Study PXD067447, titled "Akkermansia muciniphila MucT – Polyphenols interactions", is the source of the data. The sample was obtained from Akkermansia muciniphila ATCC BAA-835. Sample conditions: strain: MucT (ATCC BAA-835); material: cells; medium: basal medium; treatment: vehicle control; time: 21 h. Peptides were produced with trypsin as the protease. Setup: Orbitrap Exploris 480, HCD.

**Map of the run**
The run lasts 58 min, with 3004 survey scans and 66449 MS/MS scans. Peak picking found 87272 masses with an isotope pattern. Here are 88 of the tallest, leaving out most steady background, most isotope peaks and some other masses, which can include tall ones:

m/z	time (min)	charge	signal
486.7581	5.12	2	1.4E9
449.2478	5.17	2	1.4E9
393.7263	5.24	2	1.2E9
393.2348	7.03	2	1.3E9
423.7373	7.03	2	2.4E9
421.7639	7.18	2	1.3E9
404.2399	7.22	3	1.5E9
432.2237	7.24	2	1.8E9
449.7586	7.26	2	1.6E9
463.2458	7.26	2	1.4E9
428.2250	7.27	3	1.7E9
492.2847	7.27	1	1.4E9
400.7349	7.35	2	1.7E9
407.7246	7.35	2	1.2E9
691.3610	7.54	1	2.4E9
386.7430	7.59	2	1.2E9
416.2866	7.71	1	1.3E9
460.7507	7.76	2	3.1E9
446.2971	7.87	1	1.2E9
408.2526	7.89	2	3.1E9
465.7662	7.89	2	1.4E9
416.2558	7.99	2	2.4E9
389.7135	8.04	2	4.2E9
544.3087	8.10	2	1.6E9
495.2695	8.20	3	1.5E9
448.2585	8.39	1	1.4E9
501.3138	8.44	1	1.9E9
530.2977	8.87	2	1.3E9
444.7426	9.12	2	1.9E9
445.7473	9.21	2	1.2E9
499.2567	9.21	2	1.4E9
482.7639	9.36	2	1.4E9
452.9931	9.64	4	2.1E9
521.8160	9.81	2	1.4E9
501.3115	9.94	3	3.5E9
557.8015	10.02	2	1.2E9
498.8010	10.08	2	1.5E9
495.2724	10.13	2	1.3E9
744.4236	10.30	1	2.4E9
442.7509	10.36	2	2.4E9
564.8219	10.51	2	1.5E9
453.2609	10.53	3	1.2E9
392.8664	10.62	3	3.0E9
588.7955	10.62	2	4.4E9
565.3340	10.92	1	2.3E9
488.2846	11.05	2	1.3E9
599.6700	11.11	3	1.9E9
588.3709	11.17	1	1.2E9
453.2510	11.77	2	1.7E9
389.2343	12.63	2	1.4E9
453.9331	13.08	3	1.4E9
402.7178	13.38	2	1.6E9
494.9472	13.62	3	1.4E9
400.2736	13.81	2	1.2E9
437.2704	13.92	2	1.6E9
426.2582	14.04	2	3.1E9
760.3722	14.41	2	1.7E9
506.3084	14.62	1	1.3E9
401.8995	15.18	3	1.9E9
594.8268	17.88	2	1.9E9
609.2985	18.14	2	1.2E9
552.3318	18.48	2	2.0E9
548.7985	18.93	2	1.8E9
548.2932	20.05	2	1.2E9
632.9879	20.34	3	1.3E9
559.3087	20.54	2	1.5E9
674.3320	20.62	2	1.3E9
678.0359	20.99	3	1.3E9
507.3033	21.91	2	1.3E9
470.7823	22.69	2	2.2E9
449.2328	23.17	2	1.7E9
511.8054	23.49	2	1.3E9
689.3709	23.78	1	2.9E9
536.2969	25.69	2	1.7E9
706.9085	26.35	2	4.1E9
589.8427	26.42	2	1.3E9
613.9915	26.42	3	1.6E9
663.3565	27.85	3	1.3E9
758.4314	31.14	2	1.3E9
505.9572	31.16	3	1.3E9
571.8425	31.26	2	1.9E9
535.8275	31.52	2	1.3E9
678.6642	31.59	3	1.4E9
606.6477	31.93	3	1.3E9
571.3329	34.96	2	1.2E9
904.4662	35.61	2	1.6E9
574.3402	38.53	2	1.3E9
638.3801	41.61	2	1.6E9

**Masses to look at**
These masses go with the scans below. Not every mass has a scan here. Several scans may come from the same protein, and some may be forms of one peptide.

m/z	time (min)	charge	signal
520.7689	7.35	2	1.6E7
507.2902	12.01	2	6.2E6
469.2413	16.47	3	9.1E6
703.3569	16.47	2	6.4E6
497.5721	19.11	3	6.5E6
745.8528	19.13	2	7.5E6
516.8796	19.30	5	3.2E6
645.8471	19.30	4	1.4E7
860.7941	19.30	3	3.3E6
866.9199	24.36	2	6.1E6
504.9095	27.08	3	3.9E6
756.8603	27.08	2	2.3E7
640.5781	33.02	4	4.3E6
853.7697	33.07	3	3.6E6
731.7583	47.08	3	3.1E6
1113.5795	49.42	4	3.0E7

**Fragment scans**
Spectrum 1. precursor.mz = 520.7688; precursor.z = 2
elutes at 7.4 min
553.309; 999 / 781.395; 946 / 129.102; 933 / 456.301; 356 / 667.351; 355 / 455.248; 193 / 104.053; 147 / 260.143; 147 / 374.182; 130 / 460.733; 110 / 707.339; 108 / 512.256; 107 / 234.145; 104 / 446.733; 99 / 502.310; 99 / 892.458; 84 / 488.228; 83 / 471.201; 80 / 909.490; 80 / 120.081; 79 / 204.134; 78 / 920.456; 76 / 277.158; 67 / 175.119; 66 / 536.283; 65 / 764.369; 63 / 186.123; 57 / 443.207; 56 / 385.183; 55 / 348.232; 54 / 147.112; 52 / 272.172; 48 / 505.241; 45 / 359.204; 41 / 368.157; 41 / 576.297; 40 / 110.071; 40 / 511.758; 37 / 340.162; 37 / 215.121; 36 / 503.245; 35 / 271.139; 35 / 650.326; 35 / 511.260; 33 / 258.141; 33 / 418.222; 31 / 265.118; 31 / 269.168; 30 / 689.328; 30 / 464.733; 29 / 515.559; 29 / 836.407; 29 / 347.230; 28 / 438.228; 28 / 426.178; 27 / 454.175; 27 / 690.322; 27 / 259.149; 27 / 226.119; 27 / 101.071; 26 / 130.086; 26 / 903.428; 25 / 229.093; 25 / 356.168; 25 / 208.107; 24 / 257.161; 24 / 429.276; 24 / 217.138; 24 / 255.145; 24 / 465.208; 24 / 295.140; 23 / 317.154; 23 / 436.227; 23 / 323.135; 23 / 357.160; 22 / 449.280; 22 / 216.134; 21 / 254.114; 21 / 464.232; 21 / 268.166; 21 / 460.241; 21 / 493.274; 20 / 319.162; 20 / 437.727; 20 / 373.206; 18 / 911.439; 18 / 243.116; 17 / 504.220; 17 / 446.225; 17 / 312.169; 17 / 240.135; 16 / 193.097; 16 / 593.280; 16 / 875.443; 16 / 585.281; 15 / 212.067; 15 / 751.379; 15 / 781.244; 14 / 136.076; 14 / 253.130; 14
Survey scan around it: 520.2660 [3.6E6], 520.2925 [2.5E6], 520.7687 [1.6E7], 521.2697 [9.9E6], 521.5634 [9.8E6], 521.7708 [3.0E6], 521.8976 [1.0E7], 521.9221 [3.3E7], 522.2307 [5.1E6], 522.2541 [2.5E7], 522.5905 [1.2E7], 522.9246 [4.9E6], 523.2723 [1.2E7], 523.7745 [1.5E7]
Plausible peptides:
1. MKNNPPSPR	near certain
Ion assignments: 104.053 = immonium M | 175.119 = y1 | 229.093 = int(NN) | 243.116 = b2-NH3 | 255.145 = y2-NH3 | 260.143 = b2 | 272.172 = y2 | 277.158 = y5(2+) | 357.160 = b3-NH3 | 359.204 = y3 | 374.182 = b3 | 385.183 = b7(2+) | 446.733 = y8-NH3(2+) | 455.248 = y8(2+) | 471.201 = b4-NH3 | 488.228 = b4 | 512.256 = p-NH3(2+) | 536.283 = y5-NH3 | 553.309 = y5 | 585.281 = b5 | 650.326 = y6-NH3 | 667.351 = y6 | 764.369 = y7-NH3 | 781.395 = y7 | 892.458 = y8-NH3 | 909.490 = y8

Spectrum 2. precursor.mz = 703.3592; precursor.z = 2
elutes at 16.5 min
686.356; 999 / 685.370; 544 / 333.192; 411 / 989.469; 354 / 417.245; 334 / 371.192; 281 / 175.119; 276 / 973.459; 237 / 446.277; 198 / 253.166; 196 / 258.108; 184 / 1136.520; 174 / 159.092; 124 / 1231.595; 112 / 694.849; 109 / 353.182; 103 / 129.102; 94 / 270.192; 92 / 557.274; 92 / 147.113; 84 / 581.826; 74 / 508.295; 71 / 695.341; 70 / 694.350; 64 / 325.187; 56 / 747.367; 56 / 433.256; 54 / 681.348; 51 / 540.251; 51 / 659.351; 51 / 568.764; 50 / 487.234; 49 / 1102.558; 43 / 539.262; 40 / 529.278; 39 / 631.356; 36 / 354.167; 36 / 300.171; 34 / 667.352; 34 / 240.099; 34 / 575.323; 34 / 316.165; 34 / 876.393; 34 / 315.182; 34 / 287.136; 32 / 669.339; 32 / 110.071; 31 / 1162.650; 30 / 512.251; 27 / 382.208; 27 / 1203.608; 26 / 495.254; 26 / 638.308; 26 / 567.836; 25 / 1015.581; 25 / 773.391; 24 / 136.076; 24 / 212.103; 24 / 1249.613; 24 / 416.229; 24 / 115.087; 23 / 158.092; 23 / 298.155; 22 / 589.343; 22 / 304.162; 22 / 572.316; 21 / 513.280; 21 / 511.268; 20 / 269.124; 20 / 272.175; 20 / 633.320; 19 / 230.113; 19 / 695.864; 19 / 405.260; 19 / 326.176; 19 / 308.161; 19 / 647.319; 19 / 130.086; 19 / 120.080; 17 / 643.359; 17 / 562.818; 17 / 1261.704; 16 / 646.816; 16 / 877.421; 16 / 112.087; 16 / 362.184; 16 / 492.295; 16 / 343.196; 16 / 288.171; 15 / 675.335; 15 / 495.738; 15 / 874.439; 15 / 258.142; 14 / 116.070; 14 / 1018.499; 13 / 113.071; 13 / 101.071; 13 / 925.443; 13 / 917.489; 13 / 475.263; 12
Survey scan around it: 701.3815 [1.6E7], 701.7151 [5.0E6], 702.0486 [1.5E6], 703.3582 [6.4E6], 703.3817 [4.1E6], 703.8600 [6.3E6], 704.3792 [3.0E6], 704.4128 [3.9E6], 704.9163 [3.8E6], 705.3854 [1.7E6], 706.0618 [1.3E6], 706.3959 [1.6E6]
Plausible peptides:
1. LRYPENTDIER	near certain
Ion assignments: 112.087 = immonium R-NH3 | 136.076 = immonium Y | 158.092 = y1-NH3 | 175.119 = y1 | 253.166 = b2-NH3 | 270.192 = b2 | 287.136 = y2-NH3 | 304.162 = y2 | 308.161 = y5-H2O(2+) | 405.260 = a3 | 416.229 = b3-NH3 | 417.245 = y3 | 433.256 = b3 | 487.234 = y8(2+) | 513.280 = b4-NH3 | 568.764 = y9(2+) | 631.356 = a5 | 633.320 = y5 | 638.308 = y10-NH3(2+) | 646.816 = y10(2+) | 647.319 = y10(2+)+i | 659.351 = b5 | 694.350 = p-H2O(2+) | 694.849 = p-NH3(2+) | 747.367 = y6 | 773.391 = b6 | 874.439 = b7 | 973.459 = y8 | 989.469 = b8 | 1102.558 = b9 | 1136.520 = y9 | 1203.608 = a10 | 1231.595 = b10

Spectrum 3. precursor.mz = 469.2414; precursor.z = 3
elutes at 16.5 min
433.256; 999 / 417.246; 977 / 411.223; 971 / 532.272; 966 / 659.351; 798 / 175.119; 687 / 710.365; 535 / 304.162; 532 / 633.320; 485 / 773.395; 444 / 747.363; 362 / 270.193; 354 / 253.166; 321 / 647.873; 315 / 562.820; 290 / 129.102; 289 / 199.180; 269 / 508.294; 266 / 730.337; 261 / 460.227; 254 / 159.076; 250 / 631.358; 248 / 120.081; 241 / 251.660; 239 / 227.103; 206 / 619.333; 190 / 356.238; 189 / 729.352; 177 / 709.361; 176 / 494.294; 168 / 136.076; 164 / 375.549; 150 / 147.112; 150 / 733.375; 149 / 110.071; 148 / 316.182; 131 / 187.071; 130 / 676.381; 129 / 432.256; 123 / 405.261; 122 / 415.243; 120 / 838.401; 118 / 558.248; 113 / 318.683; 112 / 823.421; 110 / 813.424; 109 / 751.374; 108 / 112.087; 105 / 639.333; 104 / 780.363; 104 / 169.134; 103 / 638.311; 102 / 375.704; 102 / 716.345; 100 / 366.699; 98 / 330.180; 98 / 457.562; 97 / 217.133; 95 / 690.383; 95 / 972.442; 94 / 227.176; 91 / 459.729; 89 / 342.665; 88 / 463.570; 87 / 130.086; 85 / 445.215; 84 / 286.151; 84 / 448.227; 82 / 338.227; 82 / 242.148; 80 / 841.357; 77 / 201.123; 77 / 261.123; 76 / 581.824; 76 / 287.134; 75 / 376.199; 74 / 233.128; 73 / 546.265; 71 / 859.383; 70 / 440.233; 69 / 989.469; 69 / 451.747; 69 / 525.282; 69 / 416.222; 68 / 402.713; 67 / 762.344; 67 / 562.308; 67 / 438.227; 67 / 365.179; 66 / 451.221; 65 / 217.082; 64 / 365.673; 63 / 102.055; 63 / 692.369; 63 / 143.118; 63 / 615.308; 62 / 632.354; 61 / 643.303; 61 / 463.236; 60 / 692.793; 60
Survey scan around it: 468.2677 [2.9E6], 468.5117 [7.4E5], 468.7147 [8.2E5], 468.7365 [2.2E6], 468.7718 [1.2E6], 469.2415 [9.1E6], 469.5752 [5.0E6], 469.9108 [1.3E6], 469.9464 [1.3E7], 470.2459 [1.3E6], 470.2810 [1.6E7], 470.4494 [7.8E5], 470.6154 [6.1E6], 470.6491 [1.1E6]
The same neutral mass as scan 2, at another charge and at about the same time. Shared peaks include that scan's b5, b6, b8, y1, y2, y3, y5 and y6.
Plausible peptides:
1. LRYPENTDIER	near certain
Ion assignments: 102.055 = immonium E | 112.087 = immonium R-NH3 | 136.076 = immonium Y | 175.119 = y1 | 217.082 = int(TD) | 217.133 = b3(2+) | 227.103 = int(PE) | 233.128 = int(YP-CO) | 253.166 = b2-NH3 | 261.123 = int(YP) | 270.193 = b2 | 286.151 = y2-H2O | 287.134 = y2-NH3 | 304.162 = y2 | 330.180 = b5(2+) | 365.179 = y6-H2O(2+) | 365.673 = y6-NH3(2+) | 405.261 = a3 | 415.243 = b3-H2O | 417.246 = y3 | 433.256 = b3 | 463.236 = p-H2O(3+) | 463.570 = p-NH3(3+) | 532.272 = y4 | 546.265 = int(RYPE) | 615.308 = y5-H2O | 631.358 = a5 | 633.320 = y5 | 659.351 = b5 | 729.352 = y6-H2O | 730.337 = y6-NH3 | 747.363 = y6 | 773.395 = b6 | 859.383 = y7-NH3 | 972.442 = b8-NH3 | 989.469 = b8

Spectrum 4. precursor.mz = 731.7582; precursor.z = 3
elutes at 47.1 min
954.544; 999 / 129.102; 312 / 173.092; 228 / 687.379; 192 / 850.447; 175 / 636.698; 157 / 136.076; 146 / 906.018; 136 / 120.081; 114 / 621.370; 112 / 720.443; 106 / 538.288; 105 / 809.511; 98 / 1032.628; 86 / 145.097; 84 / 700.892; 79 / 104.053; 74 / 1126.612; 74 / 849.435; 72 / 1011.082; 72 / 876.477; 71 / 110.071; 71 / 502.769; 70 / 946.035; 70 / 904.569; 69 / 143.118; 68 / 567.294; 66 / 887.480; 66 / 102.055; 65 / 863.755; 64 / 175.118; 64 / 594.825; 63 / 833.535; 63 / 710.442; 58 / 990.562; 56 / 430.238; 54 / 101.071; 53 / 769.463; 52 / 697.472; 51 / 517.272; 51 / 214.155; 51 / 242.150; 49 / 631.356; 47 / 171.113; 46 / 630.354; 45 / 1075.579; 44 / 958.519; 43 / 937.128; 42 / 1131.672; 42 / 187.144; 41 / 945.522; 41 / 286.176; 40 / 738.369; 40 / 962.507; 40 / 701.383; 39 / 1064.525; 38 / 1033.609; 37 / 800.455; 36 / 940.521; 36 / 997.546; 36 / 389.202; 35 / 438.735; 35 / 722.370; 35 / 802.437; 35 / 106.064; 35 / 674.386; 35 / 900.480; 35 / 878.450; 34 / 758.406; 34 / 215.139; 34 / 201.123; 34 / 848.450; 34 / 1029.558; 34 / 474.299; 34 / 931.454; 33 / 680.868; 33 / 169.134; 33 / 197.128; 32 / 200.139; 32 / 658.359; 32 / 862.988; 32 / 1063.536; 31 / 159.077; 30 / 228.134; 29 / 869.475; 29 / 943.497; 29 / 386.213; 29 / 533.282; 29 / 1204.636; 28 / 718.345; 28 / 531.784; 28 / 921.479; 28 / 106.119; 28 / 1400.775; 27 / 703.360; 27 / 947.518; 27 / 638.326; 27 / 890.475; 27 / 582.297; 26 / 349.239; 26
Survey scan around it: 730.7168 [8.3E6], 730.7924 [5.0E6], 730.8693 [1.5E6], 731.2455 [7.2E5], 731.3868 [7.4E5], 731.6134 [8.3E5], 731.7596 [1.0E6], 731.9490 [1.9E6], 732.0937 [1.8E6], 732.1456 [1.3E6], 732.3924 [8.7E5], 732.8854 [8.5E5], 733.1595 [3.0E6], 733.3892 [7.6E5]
Plausible peptides:
1. TALPSADRHLVQALVFSVLR	near certain
Ion assignments: 101.071 = immonium Q | 110.071 = immonium H | 120.081 = immonium F | 145.097 = a2 | 173.092 = b2 | 175.118 = y1 | 286.176 = b3 | 474.299 = y4 | 531.784 = b10(2+) | 621.370 = y5 | 636.698 = y17(3+) | 638.326 = b7-H2O | 680.868 = b13(2+) | 720.443 = y6 | 769.463 = y13(2+) | 833.535 = y7 | 904.569 = y8 | 906.018 = y16(2+) | 945.522 = y17-H2O(2+) | 946.035 = y17-NH3(2+) | 954.544 = y17(2+) | 1011.082 = y18(2+) | 1032.628 = y9 | 1131.672 = y10
Likely co-fragmented peptide: QLPASPPWEGVAASLGLSPSAR [z=3] - 242.150 = b2 | 430.238 = y4 | 517.272 = y5 | 630.354 = y6 | 687.379 = y7 | 800.455 = y8

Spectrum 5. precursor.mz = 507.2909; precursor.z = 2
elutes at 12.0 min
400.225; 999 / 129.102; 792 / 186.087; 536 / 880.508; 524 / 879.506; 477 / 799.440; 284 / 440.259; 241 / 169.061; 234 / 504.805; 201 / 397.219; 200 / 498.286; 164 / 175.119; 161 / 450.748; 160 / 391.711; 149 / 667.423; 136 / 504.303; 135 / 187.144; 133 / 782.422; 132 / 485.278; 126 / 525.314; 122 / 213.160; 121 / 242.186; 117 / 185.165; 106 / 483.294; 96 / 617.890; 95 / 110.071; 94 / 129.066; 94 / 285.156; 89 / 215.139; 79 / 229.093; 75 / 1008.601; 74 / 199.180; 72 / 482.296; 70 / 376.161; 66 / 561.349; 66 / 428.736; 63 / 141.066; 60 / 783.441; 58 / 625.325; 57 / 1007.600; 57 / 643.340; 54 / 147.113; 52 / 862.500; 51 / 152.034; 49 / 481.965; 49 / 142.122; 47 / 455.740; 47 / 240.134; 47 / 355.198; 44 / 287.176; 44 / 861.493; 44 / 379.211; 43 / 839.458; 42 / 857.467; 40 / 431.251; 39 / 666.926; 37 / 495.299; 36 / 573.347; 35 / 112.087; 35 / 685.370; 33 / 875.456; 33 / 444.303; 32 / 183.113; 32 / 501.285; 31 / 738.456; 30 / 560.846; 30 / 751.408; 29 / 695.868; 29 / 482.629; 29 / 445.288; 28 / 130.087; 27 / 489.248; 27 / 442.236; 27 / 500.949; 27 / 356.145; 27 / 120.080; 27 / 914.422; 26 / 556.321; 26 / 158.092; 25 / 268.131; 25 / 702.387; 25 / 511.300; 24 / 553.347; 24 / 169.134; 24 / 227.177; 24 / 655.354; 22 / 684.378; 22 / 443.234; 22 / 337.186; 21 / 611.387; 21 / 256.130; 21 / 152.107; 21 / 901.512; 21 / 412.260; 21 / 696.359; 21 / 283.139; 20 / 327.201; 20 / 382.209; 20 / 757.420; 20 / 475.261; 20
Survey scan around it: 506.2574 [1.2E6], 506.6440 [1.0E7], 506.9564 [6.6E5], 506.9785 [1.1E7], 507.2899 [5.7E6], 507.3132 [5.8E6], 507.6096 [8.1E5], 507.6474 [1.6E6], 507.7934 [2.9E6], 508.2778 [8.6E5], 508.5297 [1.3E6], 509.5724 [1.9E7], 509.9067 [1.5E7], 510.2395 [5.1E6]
Plausible peptides:
1. LTPEEIRR	very likely
Ion assignments: 112.087 = immonium R-NH3 | 158.092 = y1-NH3 | 175.119 = y1 | 187.144 = a2 | 215.139 = b2 | 287.176 = y4(2+) | 356.145 = int(PEE) | 391.711 = y6-NH3(2+) | 400.225 = y6(2+) | 442.236 = y7-NH3(2+) | 444.303 = y3 | 450.748 = y7(2+) | 498.286 = p-H2O(2+) | 556.321 = y4-NH3 | 573.347 = y4 | 625.325 = int(PEEIR) | 684.378 = y5-H2O | 702.387 = y5 | 799.440 = y6 | 839.458 = b7

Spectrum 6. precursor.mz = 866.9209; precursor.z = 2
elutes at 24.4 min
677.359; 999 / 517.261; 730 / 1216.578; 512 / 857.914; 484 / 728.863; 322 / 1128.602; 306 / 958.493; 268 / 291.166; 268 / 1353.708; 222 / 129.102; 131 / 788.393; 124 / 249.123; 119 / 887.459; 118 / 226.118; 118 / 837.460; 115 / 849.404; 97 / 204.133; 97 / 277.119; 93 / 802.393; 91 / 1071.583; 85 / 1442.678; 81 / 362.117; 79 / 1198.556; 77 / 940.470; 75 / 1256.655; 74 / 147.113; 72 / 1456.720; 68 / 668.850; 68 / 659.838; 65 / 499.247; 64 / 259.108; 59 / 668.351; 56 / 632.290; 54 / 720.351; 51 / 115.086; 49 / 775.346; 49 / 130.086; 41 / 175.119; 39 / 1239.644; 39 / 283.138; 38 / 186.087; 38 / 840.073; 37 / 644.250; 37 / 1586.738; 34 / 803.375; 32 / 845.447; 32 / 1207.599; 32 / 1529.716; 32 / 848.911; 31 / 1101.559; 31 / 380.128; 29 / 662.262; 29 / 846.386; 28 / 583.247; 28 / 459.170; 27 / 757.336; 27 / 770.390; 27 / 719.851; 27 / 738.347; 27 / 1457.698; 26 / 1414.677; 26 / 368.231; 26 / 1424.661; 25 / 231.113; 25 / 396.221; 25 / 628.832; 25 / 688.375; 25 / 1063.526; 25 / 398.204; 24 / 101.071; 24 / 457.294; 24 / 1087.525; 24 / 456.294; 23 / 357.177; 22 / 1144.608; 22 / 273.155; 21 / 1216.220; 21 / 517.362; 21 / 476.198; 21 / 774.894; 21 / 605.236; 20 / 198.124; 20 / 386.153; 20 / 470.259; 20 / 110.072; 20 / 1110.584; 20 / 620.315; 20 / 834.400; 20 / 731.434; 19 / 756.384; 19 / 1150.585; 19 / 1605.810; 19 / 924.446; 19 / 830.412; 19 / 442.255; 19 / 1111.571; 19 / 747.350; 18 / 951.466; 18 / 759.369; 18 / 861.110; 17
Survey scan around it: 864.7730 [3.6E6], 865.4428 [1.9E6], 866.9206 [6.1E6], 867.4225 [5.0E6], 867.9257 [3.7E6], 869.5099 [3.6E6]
Plausible peptides:
1. EFCPQGLAVRDPESGK	near certain
Ion assignments: 101.071 = immonium Q | 129.102 = y1-H2O | 130.086 = y1-NH3 | 147.113 = y1 | 186.087 = int(QG) | 198.124 = int(PQ-CO) | 204.133 = y2 | 226.118 = int(PQ) | 249.123 = a2 | 259.108 = b2-H2O | 273.155 = y3-H2O | 277.119 = b2 | 283.138 = int(PQG) | 291.166 = y3 | 362.117 = b3-H2O | 380.128 = b3 | 396.221 = int(PQGL) | 459.170 = b4-H2O | 476.198 = int(FCPQ) | 499.247 = y5-H2O | 517.261 = y5 | 605.236 = b5 | 620.315 = y12-NH3(2+) | 628.832 = y12(2+) | 632.290 = y6 | 644.250 = b6-H2O | 662.262 = b6 | 668.351 = y13-H2O(2+) | 668.850 = y13-NH3(2+) | 677.359 = y13(2+) | 719.851 = y14-H2O(2+) | 720.351 = y14-NH3(2+) | 728.863 = y14(2+) | 747.350 = a7 | 757.336 = b7-H2O | 770.390 = y7-H2O | 775.346 = b7 | 788.393 = y7 | 802.393 = y15(2+) | 846.386 = b8 | 857.914 = p-H2O(2+) | 887.459 = y8 | 958.493 = y9 | 1071.583 = y10 | 1101.559 = b10 | 1110.584 = y11-H2O | 1111.571 = y11-NH3 | 1128.602 = y11 | 1198.556 = b11-H2O | 1216.578 = b11 | 1239.644 = y12-NH3 | 1256.655 = y12 | 1353.708 = y13 | 1414.677 = a13 | 1424.661 = b13-H2O | 1442.678 = b13 | 1456.720 = y14 | 1529.716 = b14 | 1586.738 = b15

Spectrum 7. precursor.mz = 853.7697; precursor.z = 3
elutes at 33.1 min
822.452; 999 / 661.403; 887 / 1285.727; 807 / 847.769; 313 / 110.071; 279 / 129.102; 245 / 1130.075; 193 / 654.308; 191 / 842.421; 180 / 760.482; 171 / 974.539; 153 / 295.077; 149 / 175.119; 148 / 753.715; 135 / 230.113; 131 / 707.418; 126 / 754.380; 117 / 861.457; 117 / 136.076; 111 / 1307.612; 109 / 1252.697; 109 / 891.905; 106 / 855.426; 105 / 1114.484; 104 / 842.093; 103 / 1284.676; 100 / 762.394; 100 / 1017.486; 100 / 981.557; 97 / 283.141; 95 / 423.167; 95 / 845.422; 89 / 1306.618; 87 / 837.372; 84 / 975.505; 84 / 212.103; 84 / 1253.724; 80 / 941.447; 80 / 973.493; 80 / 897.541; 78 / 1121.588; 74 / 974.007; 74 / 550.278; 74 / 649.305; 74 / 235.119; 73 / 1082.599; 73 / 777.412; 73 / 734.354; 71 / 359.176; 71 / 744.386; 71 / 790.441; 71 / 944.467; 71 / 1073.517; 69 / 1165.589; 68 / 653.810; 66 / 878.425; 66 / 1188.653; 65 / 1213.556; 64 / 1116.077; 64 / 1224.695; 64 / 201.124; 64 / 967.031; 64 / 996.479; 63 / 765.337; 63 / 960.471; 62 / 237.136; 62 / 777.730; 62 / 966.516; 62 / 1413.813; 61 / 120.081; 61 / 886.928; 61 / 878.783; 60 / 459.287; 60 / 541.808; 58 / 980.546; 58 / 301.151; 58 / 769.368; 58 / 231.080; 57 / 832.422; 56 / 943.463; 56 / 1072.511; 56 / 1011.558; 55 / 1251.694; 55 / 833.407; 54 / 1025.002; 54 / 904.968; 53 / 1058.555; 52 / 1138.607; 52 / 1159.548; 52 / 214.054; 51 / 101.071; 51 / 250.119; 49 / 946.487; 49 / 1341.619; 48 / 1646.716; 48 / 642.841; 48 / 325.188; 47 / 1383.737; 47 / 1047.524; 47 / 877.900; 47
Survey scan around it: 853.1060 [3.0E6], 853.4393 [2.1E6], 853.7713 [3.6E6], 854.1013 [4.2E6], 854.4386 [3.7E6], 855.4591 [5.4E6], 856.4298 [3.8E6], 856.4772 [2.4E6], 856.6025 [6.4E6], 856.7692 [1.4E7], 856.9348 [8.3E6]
Plausible peptides:
1. QTAPLCHVYYVSDANHVPYLLR	near certain
Ion assignments: 101.071 = a1 | 110.071 = immonium H | 136.076 = immonium Y | 175.119 = y1 | 212.103 = b2-H2O | 230.113 = b2 | 283.141 = b3-H2O | 301.151 = b3 | 541.808 = y9(2+) | 550.278 = int(PLCHV) | 642.841 = y11(2+) | 661.403 = y5 | 753.715 = y19(3+) | 760.482 = y6 | 832.422 = b8-H2O | 833.407 = b8-NH3 | 847.769 = p-H2O(3+) | 855.426 = y14(2+) | 891.905 = b16-NH3(2+) | 897.541 = y7 | 904.968 = y15(2+) | 973.493 = y16(2+) | 1011.558 = y8 | 1025.002 = y17(2+) | 1082.599 = y9 | 1130.075 = y19(2+) | 1165.589 = y20(2+) | 1284.676 = y11 | 1383.737 = y12

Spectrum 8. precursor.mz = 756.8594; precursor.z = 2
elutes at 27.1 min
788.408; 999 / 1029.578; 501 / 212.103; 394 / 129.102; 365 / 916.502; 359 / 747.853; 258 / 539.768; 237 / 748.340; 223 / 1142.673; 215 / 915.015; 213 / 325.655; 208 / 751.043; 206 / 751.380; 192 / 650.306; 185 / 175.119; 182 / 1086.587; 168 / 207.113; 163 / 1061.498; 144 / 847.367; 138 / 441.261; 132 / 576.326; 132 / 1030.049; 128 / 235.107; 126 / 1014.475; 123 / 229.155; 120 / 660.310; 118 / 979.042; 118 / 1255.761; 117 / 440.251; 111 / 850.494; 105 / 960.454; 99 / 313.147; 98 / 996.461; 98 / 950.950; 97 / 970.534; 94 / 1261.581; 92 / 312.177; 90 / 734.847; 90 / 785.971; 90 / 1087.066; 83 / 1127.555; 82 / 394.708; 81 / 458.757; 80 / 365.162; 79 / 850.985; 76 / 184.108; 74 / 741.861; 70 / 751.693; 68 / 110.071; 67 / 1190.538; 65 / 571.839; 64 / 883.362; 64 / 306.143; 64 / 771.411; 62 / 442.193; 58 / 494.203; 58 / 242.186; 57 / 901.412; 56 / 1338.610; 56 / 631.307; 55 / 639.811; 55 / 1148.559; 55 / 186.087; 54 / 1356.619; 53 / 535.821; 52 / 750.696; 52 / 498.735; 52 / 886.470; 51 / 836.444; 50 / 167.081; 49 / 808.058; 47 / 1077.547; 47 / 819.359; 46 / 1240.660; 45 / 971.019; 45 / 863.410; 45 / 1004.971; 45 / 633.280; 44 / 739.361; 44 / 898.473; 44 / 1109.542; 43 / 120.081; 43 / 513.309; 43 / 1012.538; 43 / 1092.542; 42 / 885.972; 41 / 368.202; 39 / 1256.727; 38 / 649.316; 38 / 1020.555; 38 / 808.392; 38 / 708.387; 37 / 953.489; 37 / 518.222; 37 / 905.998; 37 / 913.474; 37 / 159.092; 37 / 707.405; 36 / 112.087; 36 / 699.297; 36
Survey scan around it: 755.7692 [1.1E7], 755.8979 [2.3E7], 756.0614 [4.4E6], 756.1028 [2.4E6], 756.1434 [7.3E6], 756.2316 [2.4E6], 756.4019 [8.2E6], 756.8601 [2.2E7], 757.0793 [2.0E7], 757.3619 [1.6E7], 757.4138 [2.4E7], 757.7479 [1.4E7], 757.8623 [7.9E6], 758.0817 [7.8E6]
Plausible peptides:
1. SFAETLVDRECSR	near certain
Ion assignments: 112.087 = immonium R-NH3 | 120.081 = immonium F | 175.119 = y1 | 207.113 = a2 | 235.107 = b2 | 306.143 = b3 | 365.162 = y3 | 494.203 = y4 | 518.222 = b5-H2O | 539.768 = y9(2+) | 631.307 = b6-H2O | 633.280 = y5-NH3 | 639.811 = y11(2+) | 649.316 = b6 | 650.306 = y5 | 747.853 = p-H2O(2+) | 748.340 = p-NH3(2+) | 847.367 = y7-NH3 | 863.410 = b8 | 960.454 = y8-NH3 | 1061.498 = y9-NH3 | 1148.559 = b10 | 1190.538 = y10-NH3 | 1261.581 = y11-NH3 | 1338.610 = b12

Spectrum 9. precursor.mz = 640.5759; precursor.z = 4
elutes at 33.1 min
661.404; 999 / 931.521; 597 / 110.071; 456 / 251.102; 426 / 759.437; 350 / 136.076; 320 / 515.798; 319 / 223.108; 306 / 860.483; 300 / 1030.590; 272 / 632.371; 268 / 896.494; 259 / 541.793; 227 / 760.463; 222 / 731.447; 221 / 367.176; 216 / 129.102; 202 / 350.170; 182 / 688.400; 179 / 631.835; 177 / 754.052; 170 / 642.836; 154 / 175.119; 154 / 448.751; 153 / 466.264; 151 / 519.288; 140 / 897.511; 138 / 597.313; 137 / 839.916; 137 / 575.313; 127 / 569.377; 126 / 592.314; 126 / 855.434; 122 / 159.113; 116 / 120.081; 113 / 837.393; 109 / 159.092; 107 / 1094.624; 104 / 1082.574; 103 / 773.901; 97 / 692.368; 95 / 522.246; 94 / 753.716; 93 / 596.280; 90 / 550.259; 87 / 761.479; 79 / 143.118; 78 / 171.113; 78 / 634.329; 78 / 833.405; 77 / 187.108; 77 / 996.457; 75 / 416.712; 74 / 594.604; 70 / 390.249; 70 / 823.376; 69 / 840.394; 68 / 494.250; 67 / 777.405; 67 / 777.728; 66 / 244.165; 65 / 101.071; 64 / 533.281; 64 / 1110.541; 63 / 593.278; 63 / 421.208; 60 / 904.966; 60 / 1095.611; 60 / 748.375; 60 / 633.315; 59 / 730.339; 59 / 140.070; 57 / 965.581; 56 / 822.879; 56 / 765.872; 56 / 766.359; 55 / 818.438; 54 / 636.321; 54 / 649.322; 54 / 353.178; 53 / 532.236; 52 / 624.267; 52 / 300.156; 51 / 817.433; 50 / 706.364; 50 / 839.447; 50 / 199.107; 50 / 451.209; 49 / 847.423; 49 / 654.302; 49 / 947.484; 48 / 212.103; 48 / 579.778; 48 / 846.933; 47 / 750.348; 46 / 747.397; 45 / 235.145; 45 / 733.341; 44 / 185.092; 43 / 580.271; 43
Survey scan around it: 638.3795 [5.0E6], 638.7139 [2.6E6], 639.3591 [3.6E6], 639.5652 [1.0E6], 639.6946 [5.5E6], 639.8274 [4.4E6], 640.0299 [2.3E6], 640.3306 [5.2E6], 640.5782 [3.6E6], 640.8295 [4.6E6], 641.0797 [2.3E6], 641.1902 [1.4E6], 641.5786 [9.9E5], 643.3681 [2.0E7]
Same neutral mass as scan 7, at another charge and at about the same time. Shared peaks include that scan's y1, y5, y11(2+), y14(2+), y15(2+) and y19(3+).
Plausible peptides:
1. QTAPLCHVYYVSDANHVPYLLR	very likely
Ion assignments: 101.071 = a1 | 110.071 = immonium H | 136.076 = immonium Y | 175.119 = y1 | 212.103 = b2-H2O | 350.170 = int(YVS) | 367.176 = b7-H2O(2+) | 416.712 = b8-H2O(2+) | 451.209 = int(PLCH) | 579.778 = b10-H2O(2+) | 580.271 = b10-NH3(2+) | 596.280 = b6-H2O | 634.329 = y11-NH3(2+) | 636.321 = p-NH3(4+) | 642.836 = y11(2+) | 661.404 = y5 | 692.368 = y12(2+) | 730.339 = b13-H2O(2+) | 733.341 = b7-H2O | 753.716 = y19(3+) | 754.052 = y19(3+)+i | 760.463 = y6 | 773.901 = y13(2+) | 777.405 = y20(3+) | 822.879 = b15-H2O(2+) | 823.376 = b15-NH3(2+) | 833.405 = b8-NH3 | 846.933 = y14-NH3(2+) | 855.434 = y14(2+) | 904.966 = y15(2+) | 996.457 = b9-NH3

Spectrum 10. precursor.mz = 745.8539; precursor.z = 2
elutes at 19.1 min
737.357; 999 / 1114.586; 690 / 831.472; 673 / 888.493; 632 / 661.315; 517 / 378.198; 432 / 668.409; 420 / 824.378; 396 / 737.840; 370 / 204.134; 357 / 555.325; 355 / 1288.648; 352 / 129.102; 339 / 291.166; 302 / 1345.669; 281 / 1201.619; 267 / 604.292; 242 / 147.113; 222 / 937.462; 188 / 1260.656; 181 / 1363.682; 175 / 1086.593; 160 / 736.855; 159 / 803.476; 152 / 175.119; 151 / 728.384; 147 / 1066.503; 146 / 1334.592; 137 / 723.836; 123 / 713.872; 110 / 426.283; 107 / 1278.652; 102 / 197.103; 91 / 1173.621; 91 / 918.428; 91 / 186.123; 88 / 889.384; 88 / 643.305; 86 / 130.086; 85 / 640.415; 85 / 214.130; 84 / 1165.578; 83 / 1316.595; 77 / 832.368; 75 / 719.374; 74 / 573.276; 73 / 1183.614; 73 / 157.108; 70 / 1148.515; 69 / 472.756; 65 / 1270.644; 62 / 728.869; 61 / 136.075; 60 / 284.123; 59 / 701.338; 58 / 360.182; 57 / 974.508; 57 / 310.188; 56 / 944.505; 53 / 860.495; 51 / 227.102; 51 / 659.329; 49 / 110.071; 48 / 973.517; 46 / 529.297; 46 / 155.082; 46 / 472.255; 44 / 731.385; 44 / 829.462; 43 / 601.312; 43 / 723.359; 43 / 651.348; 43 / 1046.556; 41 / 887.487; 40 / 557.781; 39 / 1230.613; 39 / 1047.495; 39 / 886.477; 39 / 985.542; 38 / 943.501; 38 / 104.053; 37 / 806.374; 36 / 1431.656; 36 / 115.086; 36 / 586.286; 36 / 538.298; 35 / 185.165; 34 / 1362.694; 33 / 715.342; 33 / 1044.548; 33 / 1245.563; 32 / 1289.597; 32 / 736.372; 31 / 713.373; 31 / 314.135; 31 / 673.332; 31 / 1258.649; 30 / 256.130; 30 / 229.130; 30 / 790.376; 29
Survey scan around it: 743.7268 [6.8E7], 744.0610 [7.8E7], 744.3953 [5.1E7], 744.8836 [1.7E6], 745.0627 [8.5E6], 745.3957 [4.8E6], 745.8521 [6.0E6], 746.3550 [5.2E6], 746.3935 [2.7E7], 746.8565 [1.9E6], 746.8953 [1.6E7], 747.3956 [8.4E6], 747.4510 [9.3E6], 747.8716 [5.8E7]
Plausible peptides:
1. RWTEQMGPQMAR	very likely
Ion assignments: 104.053 = immonium M | 157.108 = y1-H2O | 175.119 = y1 | 229.130 = y2-NH3 | 573.276 = b4 | 659.329 = y6 | 701.338 = b5 | 736.855 = p-H2O(2+) | 790.376 = y7 | 832.368 = b6 | 889.384 = b7 | 918.428 = y8 | 1148.515 = y10 | 1245.563 = b10 | 1316.595 = b11 | 1334.592 = y11
Likely co-fragmented peptide: GRIVEIYGPESSGK [z=2] - 147.113 = y1 | 204.134 = y2 | 214.130 = b2 | 291.166 = y3 | 378.198 = y4 | 426.283 = b4 | 555.325 = b5 | 604.292 = y6 | 661.315 = y7 | 668.409 = b6 | 824.378 = y8 | 831.472 = b7 | 888.493 = b8 | 937.462 = y9 | 985.542 = b9 | 1066.503 = y10 | 1114.586 = b10 | 1165.578 = y11 | 1201.619 = b11 | 1278.652 = y12 | 1288.648 = b12 | 1345.669 = b13

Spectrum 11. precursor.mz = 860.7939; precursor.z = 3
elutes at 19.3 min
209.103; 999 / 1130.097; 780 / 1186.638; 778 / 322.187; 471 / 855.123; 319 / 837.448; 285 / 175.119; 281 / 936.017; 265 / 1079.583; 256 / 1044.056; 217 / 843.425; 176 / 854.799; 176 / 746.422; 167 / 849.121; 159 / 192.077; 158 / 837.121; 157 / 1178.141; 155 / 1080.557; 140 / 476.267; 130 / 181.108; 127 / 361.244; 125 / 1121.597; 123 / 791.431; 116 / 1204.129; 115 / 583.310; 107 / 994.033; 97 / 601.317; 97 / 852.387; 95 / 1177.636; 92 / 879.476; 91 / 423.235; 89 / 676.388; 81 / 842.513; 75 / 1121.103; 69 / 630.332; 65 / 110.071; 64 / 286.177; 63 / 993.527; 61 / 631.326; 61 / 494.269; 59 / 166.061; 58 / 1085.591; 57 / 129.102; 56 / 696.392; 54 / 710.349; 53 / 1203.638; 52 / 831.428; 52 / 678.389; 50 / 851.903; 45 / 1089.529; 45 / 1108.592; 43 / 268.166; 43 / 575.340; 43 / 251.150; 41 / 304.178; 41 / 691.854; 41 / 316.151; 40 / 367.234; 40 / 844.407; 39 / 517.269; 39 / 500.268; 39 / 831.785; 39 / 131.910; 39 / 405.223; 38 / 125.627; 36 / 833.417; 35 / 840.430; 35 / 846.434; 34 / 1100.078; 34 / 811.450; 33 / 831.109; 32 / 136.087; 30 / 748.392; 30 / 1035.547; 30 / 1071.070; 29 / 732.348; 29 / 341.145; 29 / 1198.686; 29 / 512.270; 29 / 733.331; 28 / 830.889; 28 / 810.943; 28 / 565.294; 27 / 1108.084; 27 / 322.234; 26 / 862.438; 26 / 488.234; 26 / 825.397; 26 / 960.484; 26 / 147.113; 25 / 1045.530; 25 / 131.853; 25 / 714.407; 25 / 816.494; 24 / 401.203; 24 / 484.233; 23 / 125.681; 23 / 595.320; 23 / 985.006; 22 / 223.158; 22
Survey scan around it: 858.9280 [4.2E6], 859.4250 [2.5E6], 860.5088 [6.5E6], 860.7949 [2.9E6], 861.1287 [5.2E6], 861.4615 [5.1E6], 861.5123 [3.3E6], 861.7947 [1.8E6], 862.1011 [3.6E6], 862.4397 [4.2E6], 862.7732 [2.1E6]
Plausible peptides:
1. AHLTATDLHEHRLPTLKENLDR	near certain
Ion assignments: 110.071 = immonium H | 175.119 = y1 | 181.108 = a2 | 209.103 = b2 | 251.150 = int(HL) | 268.166 = int(LTA-H2O) | 286.177 = int(LTA) | 304.178 = b3-H2O | 322.187 = b3 | 401.203 = int(ATDL) | 405.223 = b4-H2O | 423.235 = b4 | 476.267 = b5-H2O | 494.269 = b5 | 517.269 = y4 | 595.320 = b6 | 691.854 = b12(2+) | 710.349 = b7 | 746.422 = y12(2+) | 748.392 = b13(2+) | 791.431 = y20(3+) | 810.943 = y13(2+) | 811.450 = y13(2+)+i | 854.799 = p-H2O(3+) | 855.123 = p-NH3(3+) | 879.476 = y14(2+) | 936.017 = y15(2+) | 960.484 = b9 | 985.006 = y16-NH3(2+) | 993.527 = y16(2+) | 994.033 = y16(2+)+i | 1035.547 = y17-NH3(2+) | 1044.056 = y17(2+) | 1071.070 = y18-NH3(2+) | 1079.583 = y18(2+) | 1080.557 = b19-H2O(2+) | 1085.591 = y9 | 1089.529 = b10 | 1121.103 = y19-H2O(2+) | 1121.597 = y19-NH3(2+) | 1130.097 = y19(2+) | 1177.636 = y20-H2O(2+) | 1178.141 = y20-H2O(2+)+i | 1186.638 = y20(2+) | 1198.686 = y10 | 1203.638 = b21(2+)

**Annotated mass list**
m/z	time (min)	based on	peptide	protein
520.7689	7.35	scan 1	MKNNPPSPR	Sun protein (B2UP28)
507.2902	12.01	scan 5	LTPEEIRR	Sun protein (B2UP28)
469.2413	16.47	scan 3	LRYPENTDIER	PDZ domain-containing protein (B2UPN8)
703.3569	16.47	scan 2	LRYPENTDIER	PDZ domain-containing protein (B2UPN8)
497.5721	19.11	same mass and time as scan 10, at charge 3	RWTEQMGPQMAR	Sun protein (B2UP28)
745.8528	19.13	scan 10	RWTEQMGPQMAR	Sun protein (B2UP28)
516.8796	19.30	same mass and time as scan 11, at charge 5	AHLTATDLHEHRLPTLKENLDR	Sun protein (B2UP28)
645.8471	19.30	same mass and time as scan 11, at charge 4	AHLTATDLHEHRLPTLKENLDR	Sun protein (B2UP28)
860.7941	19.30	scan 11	AHLTATDLHEHRLPTLKENLDR	Sun protein (B2UP28)
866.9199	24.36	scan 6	EFCPQGLAVRDPESGK	PDZ domain-containing protein (B2UPN8)
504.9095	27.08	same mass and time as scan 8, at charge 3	SFAETLVDRECSR	Sun protein (B2UP28)
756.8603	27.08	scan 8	SFAETLVDRECSR	Sun protein (B2UP28)
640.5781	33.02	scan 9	QTAPLCHVYYVSDANHVPYLLR	PDZ domain-containing protein (B2UPN8)
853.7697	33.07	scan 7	QTAPLCHVYYVSDANHVPYLLR	PDZ domain-containing protein (B2UPN8)
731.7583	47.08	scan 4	TALPSADRHLVQALVFSVLR	Sun protein (B2UP28)
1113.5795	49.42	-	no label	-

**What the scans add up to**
- Scans 1, 4, 5, 8, 10 and 11: 6 peptides of Sun protein (Amuc_0561, B2UP28). These scans cover residues 1-9, 24-56, 150-161, 260-281 and 331-338 of its 412 residues.
- Scans 2, 3, 6, 7 and 9: 3 peptides of PDZ domain-containing protein (Amuc_2107, B2UPN8). These scans cover residues 23-71 of its 1458 residues.